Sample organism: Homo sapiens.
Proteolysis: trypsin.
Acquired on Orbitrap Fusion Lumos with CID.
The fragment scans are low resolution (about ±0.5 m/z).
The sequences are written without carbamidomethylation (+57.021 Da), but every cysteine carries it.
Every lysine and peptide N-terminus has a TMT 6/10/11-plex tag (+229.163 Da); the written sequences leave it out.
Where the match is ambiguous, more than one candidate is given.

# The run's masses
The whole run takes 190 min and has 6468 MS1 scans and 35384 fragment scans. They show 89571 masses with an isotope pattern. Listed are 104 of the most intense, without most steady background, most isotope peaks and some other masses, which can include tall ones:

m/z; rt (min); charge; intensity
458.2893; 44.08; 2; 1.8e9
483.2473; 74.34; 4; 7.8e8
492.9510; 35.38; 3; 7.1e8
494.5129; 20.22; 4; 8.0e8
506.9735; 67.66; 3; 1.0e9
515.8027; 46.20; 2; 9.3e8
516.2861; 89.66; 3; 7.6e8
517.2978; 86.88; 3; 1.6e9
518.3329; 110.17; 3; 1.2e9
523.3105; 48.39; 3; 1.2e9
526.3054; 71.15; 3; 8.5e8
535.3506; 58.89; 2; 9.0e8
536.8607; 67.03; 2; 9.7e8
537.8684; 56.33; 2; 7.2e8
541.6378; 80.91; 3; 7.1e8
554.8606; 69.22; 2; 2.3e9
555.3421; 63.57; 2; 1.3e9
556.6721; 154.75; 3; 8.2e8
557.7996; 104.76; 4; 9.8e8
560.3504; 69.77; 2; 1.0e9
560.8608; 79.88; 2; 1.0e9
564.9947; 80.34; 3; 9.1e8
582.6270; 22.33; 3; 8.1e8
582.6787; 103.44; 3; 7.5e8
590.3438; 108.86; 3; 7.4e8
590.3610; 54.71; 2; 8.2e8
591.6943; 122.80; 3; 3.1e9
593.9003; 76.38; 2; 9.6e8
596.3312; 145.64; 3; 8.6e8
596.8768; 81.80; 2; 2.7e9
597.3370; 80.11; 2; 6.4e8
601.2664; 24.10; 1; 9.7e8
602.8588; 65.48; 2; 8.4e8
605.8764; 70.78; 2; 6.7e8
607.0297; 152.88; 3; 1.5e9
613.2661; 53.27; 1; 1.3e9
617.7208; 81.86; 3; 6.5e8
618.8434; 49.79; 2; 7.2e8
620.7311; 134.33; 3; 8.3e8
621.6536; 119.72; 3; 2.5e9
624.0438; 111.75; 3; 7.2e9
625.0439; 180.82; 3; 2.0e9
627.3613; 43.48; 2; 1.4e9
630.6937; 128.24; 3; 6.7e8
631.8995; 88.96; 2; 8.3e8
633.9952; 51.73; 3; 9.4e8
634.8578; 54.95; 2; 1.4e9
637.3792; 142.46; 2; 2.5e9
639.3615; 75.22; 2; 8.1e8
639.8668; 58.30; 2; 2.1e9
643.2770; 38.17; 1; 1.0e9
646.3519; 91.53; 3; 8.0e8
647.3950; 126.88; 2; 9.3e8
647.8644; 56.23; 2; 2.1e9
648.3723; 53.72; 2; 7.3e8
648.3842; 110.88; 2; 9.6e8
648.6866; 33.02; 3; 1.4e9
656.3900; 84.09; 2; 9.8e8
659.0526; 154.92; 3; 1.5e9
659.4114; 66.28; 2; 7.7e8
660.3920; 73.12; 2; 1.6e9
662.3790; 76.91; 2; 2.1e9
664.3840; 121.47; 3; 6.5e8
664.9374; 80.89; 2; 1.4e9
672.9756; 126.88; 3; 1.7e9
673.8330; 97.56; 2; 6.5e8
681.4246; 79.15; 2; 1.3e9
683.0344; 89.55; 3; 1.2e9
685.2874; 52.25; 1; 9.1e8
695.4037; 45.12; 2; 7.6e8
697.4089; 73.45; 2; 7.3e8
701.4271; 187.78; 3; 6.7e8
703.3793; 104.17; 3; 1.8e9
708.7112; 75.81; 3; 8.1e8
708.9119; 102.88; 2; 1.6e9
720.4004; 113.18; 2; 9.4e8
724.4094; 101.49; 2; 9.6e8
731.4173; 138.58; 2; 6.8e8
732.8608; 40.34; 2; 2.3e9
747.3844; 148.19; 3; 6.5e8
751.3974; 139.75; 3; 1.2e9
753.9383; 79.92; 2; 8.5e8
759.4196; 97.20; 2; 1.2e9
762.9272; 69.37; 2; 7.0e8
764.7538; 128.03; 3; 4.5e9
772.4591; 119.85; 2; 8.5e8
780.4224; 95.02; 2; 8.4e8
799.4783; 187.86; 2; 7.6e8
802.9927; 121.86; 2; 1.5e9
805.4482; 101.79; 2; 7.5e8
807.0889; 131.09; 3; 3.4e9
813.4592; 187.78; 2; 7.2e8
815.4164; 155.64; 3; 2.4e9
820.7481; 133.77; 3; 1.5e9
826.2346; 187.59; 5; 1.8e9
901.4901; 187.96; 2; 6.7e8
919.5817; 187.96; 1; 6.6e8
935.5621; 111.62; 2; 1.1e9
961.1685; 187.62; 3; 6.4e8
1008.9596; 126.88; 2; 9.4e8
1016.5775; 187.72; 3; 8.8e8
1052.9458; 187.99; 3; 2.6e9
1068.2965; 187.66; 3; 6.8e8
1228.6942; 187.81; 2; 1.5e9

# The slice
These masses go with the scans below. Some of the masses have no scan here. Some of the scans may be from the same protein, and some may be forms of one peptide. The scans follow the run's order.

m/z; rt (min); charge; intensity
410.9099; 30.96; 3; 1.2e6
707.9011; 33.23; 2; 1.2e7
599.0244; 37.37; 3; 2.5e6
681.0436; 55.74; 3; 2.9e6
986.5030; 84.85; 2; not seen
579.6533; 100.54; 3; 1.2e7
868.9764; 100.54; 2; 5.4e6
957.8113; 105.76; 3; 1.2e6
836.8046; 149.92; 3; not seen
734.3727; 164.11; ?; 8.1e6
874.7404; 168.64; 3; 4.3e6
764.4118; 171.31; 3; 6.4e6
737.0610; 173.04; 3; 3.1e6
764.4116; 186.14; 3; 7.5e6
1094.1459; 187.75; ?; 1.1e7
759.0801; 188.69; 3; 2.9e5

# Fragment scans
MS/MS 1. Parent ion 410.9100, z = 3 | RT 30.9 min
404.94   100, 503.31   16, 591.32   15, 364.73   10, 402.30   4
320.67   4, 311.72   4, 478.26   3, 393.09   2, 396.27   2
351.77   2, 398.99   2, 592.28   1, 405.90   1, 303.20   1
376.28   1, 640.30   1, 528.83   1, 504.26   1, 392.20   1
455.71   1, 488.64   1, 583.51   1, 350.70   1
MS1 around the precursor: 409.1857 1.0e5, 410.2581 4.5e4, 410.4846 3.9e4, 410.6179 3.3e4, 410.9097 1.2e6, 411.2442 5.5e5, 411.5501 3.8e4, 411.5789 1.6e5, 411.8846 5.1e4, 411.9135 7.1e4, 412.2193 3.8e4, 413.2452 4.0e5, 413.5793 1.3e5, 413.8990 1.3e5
Matches:
1) TFLHTVQR (confident)
From: Inner centromere protein (INCENP, Q9NQS7)
Annotated peaks:
- y3, 402.30
- y4, 503.31
- y5(2+), 320.67
- b2, 478.26
- b3, 591.32
- b4(2+), 364.73
- y5-H2O(2+), 311.72
- prec-H2O(3+), 404.94
- y4 13C, 504.26
- b3 13C, 592.28

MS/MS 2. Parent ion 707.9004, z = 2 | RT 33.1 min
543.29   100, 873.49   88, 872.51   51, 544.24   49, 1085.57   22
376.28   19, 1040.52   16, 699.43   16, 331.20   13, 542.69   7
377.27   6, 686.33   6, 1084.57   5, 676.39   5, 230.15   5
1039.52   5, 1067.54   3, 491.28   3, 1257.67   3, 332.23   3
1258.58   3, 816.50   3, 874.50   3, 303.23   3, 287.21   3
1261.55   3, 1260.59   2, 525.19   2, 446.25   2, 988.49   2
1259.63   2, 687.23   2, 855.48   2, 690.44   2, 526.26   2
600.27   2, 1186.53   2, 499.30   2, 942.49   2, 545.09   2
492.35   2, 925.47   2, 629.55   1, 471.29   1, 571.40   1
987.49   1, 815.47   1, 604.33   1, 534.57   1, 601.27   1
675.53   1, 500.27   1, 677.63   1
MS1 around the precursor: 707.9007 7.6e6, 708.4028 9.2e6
Matches:
1) TPN(deam)GPNIDK (confident)
From: Heat shock protein 105 kDa (HSPH1, Q92598)
Annotated peaks:
- y1, 376.28
- y2, 491.28
- y6, 872.51
- y8, 1084.57
- y8(2+), 542.69
- b1, 331.20
- b3, 543.29
- b4, 600.27
- b8, 1039.52
- y8-NH3, 1067.54
- b3-H2O, 525.19
- a1, 303.23
- y1 13C, 377.27

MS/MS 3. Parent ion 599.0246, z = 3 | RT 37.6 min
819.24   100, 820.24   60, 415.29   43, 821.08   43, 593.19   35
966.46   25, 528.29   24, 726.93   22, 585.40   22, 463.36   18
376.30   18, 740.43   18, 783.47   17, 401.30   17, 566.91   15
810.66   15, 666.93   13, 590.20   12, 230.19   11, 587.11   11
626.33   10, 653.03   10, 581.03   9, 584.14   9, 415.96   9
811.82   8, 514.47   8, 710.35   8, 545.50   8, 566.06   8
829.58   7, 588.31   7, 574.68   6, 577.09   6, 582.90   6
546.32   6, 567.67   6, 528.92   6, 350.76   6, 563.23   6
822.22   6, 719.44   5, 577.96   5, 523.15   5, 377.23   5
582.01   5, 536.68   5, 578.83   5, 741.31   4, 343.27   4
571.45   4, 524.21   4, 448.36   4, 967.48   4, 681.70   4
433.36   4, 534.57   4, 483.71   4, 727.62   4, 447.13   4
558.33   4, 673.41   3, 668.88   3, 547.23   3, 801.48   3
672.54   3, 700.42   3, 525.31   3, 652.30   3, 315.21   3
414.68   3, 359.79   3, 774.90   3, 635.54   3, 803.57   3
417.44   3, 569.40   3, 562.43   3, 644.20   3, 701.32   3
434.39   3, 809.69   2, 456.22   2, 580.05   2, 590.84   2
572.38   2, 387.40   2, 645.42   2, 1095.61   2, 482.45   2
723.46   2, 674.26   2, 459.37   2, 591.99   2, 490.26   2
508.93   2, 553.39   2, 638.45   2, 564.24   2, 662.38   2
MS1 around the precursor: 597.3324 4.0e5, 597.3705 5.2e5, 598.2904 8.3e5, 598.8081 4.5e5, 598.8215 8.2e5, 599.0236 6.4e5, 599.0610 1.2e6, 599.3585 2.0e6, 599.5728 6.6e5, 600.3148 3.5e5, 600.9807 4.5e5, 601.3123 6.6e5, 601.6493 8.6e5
Matches:
1) IKEPENYSK (confident)
From: DNA-dependent metalloprotease SPRTN (SPRTN, Q9H040)
Annotated peaks:
- y1, 376.30
- y2, 463.36
- y3, 626.33
- y4, 740.43
- y6, 966.46
- y7, 1095.61
- y8(2+), 726.93
- b1, 343.27
- b3, 829.58
- b3(2+), 415.29
- b5(2+), 528.29
- b6(2+), 585.40
- b7(2+), 666.93
- a2, 672.54
- prec-H2O(3+), 593.19
- y1 13C, 377.23
- y4 13C, 741.31
- y6 13C, 967.48

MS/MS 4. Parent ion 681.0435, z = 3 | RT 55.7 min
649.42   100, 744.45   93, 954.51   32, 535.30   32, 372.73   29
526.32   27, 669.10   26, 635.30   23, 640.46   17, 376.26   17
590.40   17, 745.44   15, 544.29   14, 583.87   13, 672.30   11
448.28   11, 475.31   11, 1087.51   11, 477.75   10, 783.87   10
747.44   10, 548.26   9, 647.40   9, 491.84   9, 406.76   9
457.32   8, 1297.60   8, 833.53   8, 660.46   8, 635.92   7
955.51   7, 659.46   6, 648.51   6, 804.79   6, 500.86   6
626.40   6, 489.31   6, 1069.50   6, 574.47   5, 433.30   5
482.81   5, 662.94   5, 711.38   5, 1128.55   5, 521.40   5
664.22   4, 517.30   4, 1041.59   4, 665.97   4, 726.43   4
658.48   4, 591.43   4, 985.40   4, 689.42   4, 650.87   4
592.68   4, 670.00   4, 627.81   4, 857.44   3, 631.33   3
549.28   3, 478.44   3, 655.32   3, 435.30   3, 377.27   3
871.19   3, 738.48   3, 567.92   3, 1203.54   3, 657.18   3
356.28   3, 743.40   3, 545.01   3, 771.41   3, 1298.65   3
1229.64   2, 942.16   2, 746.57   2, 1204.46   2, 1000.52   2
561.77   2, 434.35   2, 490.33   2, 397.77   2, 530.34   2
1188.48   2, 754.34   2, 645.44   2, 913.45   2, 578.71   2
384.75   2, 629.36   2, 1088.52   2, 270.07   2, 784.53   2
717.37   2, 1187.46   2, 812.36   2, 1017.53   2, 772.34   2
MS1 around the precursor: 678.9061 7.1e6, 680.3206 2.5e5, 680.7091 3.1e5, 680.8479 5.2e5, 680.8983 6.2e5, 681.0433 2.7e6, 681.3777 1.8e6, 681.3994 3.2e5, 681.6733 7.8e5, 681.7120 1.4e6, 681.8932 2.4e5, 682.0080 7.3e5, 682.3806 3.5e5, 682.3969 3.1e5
Matches:
1) ALCHTTSSPLPGDVK (confident)
From: 5-azacytidine-induced protein 2 (AZI2, Q9H6S1)
Annotated peaks:
- y1, 376.26
- y2, 475.31
- y3, 590.40
- y4, 647.40
- y5, 744.45
- y5(2+), 372.73
- y6, 857.44
- y7, 954.51
- y7(2+), 477.75
- y8, 1041.59
- y8(2+), 521.40
- y9, 1128.55
- y10, 1229.64
- y11(2+), 665.97
- b4, 711.38
- b5, 812.36
- b5(2+), 406.76
- b6, 913.45
- b7, 1000.52
- b7(2+), 500.86
- b8, 1087.51
- b8(2+), 544.29
- b10, 1297.60
- b10(2+), 649.42
- b13(2+), 783.87
- b14(2+), 833.53
- y4-H2O, 629.36
- b7-H2O(2+), 491.84
- b8-H2O, 1069.50
- b8-H2O(2+), 535.30
- b9-H2O(2+), 583.87
- b10-H2O(2+), 640.46
- y2-H2O or b6(2+), 457.32
- y1 13C, 377.27
- y3 13C, 591.43
- y5 13C, 745.44
- y7 13C, 955.51
- b8 13C, 1088.52
- b10 13C, 1298.65

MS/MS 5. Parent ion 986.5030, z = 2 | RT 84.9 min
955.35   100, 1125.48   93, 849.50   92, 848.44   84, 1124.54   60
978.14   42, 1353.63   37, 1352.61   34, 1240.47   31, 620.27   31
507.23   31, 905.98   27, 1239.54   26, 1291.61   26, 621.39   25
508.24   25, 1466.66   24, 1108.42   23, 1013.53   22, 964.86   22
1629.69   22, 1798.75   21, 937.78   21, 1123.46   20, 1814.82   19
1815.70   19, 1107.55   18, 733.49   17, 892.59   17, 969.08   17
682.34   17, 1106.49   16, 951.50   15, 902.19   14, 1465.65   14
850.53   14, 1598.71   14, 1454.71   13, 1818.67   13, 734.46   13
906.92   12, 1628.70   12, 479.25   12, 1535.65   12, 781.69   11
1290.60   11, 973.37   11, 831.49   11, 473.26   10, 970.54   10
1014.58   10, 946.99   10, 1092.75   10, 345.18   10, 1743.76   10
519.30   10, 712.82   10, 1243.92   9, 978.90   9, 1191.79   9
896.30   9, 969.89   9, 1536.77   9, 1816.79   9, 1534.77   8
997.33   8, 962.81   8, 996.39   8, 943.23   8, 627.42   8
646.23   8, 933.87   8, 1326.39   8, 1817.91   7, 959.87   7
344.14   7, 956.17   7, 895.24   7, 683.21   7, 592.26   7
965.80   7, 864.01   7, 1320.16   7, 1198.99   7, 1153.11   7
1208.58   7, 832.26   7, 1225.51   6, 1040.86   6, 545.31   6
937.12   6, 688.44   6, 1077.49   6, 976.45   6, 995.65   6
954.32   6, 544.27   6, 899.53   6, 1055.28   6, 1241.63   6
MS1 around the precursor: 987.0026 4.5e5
Matches:
1) NYILDQTNVYGSAQ(deam)R (likely)
2) NYILDQTN(deam)VYGSAQR (unlikely)
Localization is not certain.
From: Heterogeneous nuclear ribonucleoprotein U-like protein 1 (HNRNPUL1, Q9BUJ2)
Annotated peaks under the best match:
- y5, 519.30
- y6, 682.34
- y9, 996.39
- y10, 1124.54
- y11, 1239.54
- y12, 1352.61
- y13, 1465.65
- y14, 1628.70
- b1, 344.14
- b2, 507.23
- b5, 848.44
- b6, 976.45
- b7, 1077.49
- b9, 1290.60
- y10-H2O, 1106.49
- b5-NH3, 831.49
- a2, 479.25
- a3, 592.26
- b3 or y11(2+), 620.27
- b4 or y13(2+), 733.49
- y6 13C, 683.21

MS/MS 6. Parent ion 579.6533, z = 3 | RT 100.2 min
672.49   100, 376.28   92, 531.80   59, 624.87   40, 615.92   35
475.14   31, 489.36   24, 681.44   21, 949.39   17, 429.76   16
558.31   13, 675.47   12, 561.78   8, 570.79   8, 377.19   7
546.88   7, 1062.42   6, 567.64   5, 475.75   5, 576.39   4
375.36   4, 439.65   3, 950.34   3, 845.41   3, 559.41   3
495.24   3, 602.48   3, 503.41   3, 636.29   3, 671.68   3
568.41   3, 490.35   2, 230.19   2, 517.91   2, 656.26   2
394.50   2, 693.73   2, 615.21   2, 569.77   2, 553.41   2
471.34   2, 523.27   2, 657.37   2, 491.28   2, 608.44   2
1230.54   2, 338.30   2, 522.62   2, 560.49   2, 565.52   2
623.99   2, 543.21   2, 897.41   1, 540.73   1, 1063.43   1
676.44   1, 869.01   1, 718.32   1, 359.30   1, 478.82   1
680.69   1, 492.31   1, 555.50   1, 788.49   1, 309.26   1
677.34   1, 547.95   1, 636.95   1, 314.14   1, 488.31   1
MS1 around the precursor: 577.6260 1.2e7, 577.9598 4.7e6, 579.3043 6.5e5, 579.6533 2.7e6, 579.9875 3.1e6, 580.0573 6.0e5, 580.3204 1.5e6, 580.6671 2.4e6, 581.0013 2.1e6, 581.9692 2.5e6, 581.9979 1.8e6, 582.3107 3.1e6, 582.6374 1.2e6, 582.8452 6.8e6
Matches:
1) QCAECALVSLK (confident)
From: Zinc finger FYVE domain-containing protein 21 (ZFYVE21, Q9BQ24)
Annotated peaks:
- y1, 376.28
- y2, 489.36
- y3, 576.39
- y4, 675.47
- b5(2+), 439.65
- b6, 949.39
- b6(2+), 475.14
- b7, 1062.42
- b7(2+), 531.80
- b9(2+), 624.87
- y2-H2O, 471.34
- y3-H2O, 558.31
- b9-H2O(2+), 615.92
- b10-H2O(2+), 672.49
- b10(2+) or y10-H2O(2+), 681.44
- y1 13C, 377.19
- y4 13C, 676.44
- b6 13C, 950.34
- b7 13C, 1063.43

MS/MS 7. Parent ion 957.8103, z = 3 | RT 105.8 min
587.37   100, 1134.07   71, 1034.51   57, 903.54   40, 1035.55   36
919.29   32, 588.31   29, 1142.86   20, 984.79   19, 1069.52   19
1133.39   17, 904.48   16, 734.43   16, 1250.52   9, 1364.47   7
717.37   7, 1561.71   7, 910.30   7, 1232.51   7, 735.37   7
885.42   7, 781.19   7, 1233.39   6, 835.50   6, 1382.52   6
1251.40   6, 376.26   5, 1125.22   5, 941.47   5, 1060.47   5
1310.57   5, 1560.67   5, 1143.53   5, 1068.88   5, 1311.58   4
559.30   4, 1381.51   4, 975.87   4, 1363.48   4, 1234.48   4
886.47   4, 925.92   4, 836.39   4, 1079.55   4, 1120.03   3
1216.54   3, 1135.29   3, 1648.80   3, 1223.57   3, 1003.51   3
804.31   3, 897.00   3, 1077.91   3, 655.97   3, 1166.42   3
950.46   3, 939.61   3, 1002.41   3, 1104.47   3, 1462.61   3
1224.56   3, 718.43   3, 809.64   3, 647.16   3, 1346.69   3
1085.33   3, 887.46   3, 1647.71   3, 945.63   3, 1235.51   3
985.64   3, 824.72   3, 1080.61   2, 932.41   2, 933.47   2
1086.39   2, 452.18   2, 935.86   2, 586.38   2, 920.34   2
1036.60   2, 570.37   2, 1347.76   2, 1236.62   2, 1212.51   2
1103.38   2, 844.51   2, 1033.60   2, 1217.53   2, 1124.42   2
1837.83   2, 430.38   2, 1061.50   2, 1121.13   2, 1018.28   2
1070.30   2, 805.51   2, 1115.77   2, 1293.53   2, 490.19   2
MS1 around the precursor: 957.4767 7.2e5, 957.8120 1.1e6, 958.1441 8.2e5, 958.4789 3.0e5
Matches:
1) VTESASVMPSQDVSGSEDTFPNK via the M+1 peak (possible)
2) VTESASVMPSQ(deam)DVSGSEDTFPNK (possible)
A deamidated peptide is hard to tell from a heavier isotope of the unmodified one.
From: DNA-dependent metalloprotease SPRTN (SPRTN, Q9H040)
Annotated peaks under the best match:
- y1, 376.26
- y3, 587.37
- y4, 734.43
- y5, 835.50
- y6, 950.46
- y7, 1079.55
- y9, 1223.57
- y10, 1310.57
- y15(2+), 919.29
- y16(2+), 984.79
- b2, 430.38
- b3, 559.30
- b7, 903.54
- b8, 1034.51
- b11, 1346.69
- b14, 1647.71
- b20(2+), 1142.86
- y3-NH3, 570.37
- b20-H2O(2+), 1133.39
- y3 13C, 588.31
- y4 13C, 735.37
- y5 13C, 836.39
- b7 13C, 904.48
- b8 13C, 1035.55
- y7 13C, 1080.61
- y9 13C, 1224.56
- y10 13C, 1311.58
- b11 13C, 1347.76
- b14 13C, 1648.80

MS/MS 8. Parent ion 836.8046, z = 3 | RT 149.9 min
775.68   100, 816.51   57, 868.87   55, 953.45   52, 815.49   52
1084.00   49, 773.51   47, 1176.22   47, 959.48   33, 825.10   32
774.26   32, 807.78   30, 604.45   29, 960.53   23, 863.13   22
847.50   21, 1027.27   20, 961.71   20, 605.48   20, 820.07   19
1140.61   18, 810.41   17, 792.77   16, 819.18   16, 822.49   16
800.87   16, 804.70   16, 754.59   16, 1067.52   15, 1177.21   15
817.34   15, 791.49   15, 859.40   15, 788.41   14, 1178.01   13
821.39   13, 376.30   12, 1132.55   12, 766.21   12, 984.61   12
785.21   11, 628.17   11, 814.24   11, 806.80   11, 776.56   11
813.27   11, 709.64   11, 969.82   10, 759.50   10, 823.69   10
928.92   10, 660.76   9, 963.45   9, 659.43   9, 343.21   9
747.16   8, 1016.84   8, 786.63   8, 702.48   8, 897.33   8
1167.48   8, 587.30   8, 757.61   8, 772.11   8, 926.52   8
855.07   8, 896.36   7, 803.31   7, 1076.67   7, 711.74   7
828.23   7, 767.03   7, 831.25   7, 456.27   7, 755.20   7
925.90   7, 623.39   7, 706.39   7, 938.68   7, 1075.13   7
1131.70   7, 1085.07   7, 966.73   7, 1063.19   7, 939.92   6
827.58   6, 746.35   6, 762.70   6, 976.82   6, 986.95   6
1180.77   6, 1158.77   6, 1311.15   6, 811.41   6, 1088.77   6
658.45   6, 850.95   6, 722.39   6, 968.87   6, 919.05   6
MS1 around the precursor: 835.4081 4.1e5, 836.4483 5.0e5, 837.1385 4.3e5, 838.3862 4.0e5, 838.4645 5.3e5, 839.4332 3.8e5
Matches:
1) ILMADADGATKFPDVEK (confident)
From: Dolichyl-phosphate beta-glucosyltransferase (ALG5, Q9Y673)
Annotated peaks:
- y1, 376.30
- y3, 604.45
- y5, 816.51
- y6, 963.45
- y8(2+), 711.74
- y9(2+), 747.16
- y10(2+), 775.68
- y12(2+), 868.87
- y15(2+), 1027.27
- y16(2+), 1084.00
- b1, 343.21
- b2, 456.27
- b4, 658.45
- b7, 959.48
- b14(2+), 953.45
- b16(2+), 1067.52
- y4-NH3 or y8-H2O(2+), 702.48
- b5 or b11(2+), 773.51
- y5 13C, 817.34
- b7 13C, 960.53

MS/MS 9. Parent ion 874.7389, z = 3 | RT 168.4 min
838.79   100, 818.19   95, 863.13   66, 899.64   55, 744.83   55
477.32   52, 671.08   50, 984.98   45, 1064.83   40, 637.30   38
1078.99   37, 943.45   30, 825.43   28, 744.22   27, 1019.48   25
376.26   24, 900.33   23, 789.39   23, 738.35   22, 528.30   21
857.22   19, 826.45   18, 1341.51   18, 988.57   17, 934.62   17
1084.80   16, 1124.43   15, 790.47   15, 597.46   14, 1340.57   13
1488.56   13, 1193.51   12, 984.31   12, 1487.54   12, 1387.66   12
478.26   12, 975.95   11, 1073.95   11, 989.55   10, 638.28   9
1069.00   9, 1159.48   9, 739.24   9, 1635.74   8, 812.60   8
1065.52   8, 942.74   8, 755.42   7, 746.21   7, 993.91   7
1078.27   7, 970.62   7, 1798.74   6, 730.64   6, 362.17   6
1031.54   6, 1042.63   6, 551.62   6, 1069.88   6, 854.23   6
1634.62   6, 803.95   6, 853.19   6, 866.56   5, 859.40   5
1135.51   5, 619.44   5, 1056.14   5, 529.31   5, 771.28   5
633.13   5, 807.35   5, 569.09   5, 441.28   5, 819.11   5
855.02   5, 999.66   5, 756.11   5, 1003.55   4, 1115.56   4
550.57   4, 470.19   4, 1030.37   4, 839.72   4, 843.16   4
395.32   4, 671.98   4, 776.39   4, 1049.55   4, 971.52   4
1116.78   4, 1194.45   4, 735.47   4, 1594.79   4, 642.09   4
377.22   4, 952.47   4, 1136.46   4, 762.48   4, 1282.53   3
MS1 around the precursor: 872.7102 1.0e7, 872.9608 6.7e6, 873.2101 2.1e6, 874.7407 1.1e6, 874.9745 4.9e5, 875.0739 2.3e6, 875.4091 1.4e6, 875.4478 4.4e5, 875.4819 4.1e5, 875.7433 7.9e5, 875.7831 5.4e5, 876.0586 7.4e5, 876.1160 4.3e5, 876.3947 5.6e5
Matches:
1) PNQGEDCYFFFYSTCTK (confident)
From: Zinc finger CCCH domain-containing protein 11A (ZC3H11A, O75152) (or a close relative)
Annotated peaks:
- y1, 376.26
- y2, 477.32
- y3, 637.30
- y4, 738.35
- y5, 825.43
- y6, 988.57
- y7, 1135.51
- y8, 1282.53
- y12(2+), 934.62
- b2, 441.28
- b5, 755.42
- b7, 1030.37
- b8, 1193.51
- b8(2+), 597.46
- b9, 1340.57
- b9(2+), 671.08
- b10, 1487.54
- b10(2+), 744.22
- b11, 1634.62
- b11(2+), 818.19
- b12(2+), 899.64
- b15(2+), 1073.95
- b16(2+), 1124.43
- y5-H2O, 807.35
- y1 13C, 377.22
- y2 13C, 478.26
- y3 13C, 638.28
- y4 13C, 739.24
- y5 13C, 826.45
- y6 13C, 989.55
- y7 13C, 1136.46
- b8 13C, 1194.45
- b10 13C, 1488.56

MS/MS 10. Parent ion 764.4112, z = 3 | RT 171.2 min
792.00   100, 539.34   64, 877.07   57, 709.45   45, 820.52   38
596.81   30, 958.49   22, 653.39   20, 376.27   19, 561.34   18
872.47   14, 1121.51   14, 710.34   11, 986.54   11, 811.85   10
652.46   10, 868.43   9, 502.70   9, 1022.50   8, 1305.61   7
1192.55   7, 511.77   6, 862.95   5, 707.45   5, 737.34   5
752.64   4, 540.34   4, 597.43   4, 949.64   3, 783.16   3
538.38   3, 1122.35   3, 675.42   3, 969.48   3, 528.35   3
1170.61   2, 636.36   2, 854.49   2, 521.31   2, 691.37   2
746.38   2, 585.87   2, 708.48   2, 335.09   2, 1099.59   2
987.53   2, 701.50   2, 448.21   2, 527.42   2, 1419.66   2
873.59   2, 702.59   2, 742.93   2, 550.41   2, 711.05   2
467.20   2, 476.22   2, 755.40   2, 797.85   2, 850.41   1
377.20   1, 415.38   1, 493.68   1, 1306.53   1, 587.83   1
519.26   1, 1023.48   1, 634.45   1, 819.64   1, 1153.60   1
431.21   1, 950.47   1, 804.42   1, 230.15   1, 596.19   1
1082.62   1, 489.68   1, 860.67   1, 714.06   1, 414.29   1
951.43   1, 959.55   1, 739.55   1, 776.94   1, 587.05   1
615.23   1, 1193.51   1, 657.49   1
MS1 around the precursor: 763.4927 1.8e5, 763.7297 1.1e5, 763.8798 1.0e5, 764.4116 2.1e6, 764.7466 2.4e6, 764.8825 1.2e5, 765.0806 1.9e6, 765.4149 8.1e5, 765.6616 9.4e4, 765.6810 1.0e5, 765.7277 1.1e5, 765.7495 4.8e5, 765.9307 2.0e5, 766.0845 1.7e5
Matches:
1) LM(ox)NDMTAVALNYGIYK (likely)
2) LMNDM(ox)TAVALNYGIYK (unlikely)
Localization is not certain.
From: Heat shock protein 105 kDa (HSPH1, Q92598)
Annotated peaks under the best match:
- y1, 376.27
- y2, 539.34
- y3, 652.46
- y4, 709.45
- y5, 872.47
- y6, 986.54
- y8, 1170.61
- b7, 1022.50
- b7(2+), 511.77
- b8, 1121.51
- b8(2+), 561.34
- b9, 1192.55
- b9(2+), 596.81
- b10, 1305.61
- b10(2+), 653.39
- b12(2+), 792.00
- b13(2+), 820.52
- b14(2+), 877.07
- b15(2+), 958.49
- y2-H2O, 521.31
- y5-H2O, 854.49
- y6-NH3, 969.48
- b15-H2O(2+), 949.64
- b13-H2O(2+) or b13-NH3(2+), 811.85
- b14-H2O(2+) or b14-NH3(2+), 868.43
- y1 13C, 377.20
- y2 13C, 540.34
- y5 13C, 873.59
- y6 13C, 987.53
- b7 13C, 1023.48
- b8 13C, 1122.35
- b9 13C, 1193.51
- b10 13C, 1306.53

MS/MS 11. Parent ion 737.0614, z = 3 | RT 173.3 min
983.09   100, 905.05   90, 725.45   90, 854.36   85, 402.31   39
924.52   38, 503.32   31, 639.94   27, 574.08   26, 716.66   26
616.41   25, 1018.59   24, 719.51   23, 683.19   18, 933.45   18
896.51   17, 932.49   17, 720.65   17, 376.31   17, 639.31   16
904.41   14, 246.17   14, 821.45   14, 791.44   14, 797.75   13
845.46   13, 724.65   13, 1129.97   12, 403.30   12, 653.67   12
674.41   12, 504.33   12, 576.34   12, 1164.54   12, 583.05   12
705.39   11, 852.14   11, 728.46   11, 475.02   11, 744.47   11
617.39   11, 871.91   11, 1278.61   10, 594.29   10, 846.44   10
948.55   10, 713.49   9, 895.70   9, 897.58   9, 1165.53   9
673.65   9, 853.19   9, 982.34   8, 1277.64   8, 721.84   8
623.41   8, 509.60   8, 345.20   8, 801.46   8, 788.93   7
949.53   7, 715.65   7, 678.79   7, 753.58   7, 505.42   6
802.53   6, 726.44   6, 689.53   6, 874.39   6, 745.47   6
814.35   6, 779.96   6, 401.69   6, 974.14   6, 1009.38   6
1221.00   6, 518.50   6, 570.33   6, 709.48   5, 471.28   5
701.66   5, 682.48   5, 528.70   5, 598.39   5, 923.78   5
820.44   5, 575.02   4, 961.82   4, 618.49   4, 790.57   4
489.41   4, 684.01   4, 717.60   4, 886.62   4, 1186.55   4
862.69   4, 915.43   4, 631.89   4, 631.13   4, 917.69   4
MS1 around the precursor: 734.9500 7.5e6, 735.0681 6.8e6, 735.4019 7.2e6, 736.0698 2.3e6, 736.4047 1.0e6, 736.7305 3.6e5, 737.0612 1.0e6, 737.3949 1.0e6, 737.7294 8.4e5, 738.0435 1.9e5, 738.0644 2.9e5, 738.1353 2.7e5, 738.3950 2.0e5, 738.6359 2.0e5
Matches:
1) QISQDFSELSTQLTGVAR (probable)
From: Vacuolar fusion protein MON1 homolog A (MON1A, Q86VX9)
Annotated peaks:
- y2, 246.17
- y3, 345.20
- y4, 402.31
- y5, 503.32
- y6, 616.41
- y7, 744.47
- y8, 845.46
- y9, 932.49
- b2, 471.28
- b5, 801.46
- b6, 948.55
- b8, 1164.54
- b9, 1277.64
- b9(2+), 639.31
- b10(2+), 683.19
- b12(2+), 797.75
- b13(2+), 854.36
- b14(2+), 904.41
- b15(2+), 933.45
- y6-H2O, 598.39
- b14-H2O(2+), 895.70
- y4 13C, 403.30
- y5 13C, 504.33
- y6 13C, 617.39
- y7 13C, 745.47
- b6 13C, 949.53
- b8 13C, 1165.53

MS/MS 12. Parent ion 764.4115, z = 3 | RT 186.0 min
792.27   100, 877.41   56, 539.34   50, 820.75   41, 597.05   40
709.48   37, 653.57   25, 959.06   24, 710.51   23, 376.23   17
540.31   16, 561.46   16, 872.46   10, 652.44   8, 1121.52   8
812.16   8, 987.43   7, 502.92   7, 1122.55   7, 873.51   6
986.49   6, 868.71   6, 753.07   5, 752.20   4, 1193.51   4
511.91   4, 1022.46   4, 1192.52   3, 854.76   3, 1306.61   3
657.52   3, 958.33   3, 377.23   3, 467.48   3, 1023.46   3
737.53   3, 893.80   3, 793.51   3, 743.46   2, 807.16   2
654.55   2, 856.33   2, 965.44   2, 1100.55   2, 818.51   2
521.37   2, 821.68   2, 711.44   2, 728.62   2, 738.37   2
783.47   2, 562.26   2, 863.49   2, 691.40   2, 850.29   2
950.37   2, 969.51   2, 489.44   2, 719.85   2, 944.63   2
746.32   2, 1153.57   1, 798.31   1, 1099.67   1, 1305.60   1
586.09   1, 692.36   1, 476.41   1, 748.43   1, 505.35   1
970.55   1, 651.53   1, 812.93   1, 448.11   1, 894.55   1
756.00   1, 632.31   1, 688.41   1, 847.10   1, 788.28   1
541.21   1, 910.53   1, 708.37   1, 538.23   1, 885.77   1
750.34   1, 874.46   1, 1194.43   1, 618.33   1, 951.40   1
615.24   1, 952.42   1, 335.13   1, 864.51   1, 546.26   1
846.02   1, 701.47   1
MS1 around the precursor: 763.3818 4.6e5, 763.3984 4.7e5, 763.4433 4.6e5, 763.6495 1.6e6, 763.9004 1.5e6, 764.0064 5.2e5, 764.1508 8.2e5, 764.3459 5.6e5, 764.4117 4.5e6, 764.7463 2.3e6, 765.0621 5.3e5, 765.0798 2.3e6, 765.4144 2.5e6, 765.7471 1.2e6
Matches:
1) LM(ox)NDMTAVALNYGIYK (likely)
2) LMNDM(ox)TAVALNYGIYK (unlikely)
Localization is not certain.
From: Heat shock protein 105 kDa (HSPH1, Q92598)
Annotated peaks under the best match:
- y1, 376.23
- y2, 539.34
- y3, 652.44
- y4, 709.48
- y5, 872.46
- y6, 986.49
- b7, 1022.46
- b8, 1121.52
- b8(2+), 561.46
- b9, 1192.52
- b9(2+), 597.05
- b10(2+), 653.57
- b12(2+), 792.27
- b13(2+), 820.75
- b14(2+), 877.41
- y2-H2O, 521.37
- y1 13C, 377.23
- y2 13C, 540.31
- y5 13C, 873.51
- b7 13C, 1023.46
- b8 13C, 1122.55

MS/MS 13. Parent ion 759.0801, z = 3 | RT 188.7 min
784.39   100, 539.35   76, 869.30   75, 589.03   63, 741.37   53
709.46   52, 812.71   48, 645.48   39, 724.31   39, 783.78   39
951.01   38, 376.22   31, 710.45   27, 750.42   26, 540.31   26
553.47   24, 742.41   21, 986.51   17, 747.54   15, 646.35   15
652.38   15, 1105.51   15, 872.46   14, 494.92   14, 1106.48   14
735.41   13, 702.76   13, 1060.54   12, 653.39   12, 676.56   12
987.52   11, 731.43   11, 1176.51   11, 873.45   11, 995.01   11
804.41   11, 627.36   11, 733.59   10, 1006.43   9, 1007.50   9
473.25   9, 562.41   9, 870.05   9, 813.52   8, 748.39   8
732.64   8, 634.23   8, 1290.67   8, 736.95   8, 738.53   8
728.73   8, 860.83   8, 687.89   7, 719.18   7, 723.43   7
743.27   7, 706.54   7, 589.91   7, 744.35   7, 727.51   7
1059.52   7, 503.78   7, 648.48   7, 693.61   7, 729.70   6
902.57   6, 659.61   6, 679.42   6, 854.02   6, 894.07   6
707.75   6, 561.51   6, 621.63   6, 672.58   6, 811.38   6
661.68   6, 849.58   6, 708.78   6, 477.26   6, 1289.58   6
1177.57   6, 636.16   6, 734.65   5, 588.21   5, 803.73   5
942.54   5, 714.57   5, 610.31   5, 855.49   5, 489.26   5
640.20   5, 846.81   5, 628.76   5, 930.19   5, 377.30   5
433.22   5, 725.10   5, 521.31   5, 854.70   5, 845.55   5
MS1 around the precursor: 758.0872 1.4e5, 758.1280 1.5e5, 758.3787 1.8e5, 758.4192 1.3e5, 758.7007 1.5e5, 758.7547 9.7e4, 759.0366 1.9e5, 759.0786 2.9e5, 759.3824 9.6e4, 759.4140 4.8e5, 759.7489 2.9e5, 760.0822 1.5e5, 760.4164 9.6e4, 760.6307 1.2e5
Matches:
1) LMNDMTAVALNYGIYK (probable)
From: Heat shock protein 105 kDa (HSPH1, Q92598)
Annotated peaks:
- y1, 376.22
- y2, 539.35
- y3, 652.38
- y4, 709.46
- y5, 872.46
- y6, 986.51
- b3, 588.21
- b7, 1006.43
- b8, 1105.51
- b8(2+), 553.47
- b9, 1176.51
- b9(2+), 589.03
- b10, 1289.58
- b10(2+), 645.48
- b12(2+), 784.39
- b13(2+), 812.71
- b14(2+), 869.30
- y2-H2O, 521.31
- y5-NH3, 855.49
- y1 13C, 377.30
- y2 13C, 540.31
- y4 13C, 710.45
- y6 13C, 987.52
- b9 13C, 1177.57

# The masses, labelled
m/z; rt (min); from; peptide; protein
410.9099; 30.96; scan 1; TFLHTVQR; INCENP
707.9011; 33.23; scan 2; TPN(deam)GPNIDK; HSPH1
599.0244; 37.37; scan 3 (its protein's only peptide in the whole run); IKEPENYSK; SPRTN (rests on one peptide)
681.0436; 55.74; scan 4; ALCHTTSSPLPGDVK; AZI2
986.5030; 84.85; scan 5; NYILDQTNVYGSAQ(deam)R (site uncertain); HNRNPUL1
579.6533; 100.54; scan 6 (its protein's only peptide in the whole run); QCAECALVSLK; ZFYVE21 (rests on one peptide)
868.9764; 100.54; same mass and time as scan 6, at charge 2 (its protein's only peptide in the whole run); QCAECALVSLK; ZFYVE21 (rests on one peptide)
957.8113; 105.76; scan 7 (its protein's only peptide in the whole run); VTESASVMPSQDVSGSEDTFPNK via the M+1 peak (uncertain); SPRTN (rests on one peptide)
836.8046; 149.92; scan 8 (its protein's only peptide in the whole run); ILMADADGATKFPDVEK; ALG5 (rests on one peptide)
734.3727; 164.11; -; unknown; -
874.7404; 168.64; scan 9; PNQGEDCYFFFYSTCTK; ZC3H11A (or a close relative)
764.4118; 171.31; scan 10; LM(ox)NDMTAVALNYGIYK (site uncertain); HSPH1
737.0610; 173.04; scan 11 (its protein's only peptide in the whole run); QISQDFSELSTQLTGVAR; MON1A (rests on one peptide)
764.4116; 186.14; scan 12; LM(ox)NDMTAVALNYGIYK (site uncertain); HSPH1
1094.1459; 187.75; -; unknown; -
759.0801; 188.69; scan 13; LMNDMTAVALNYGIYK; HSPH1

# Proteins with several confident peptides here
- Scans 2, 10, 12 and 13: 2 peptides of Heat shock protein 105 kDa (HSPH1, Q92598). These scans cover residues 170-185 and 815-823 of its 858 residues.
- Scans 3 and 7: 2 peptides of DNA-dependent metalloprotease SPRTN (SPRTN, Q9H040). These scans cover residues 212-220 and 385-407 of its 489 residues.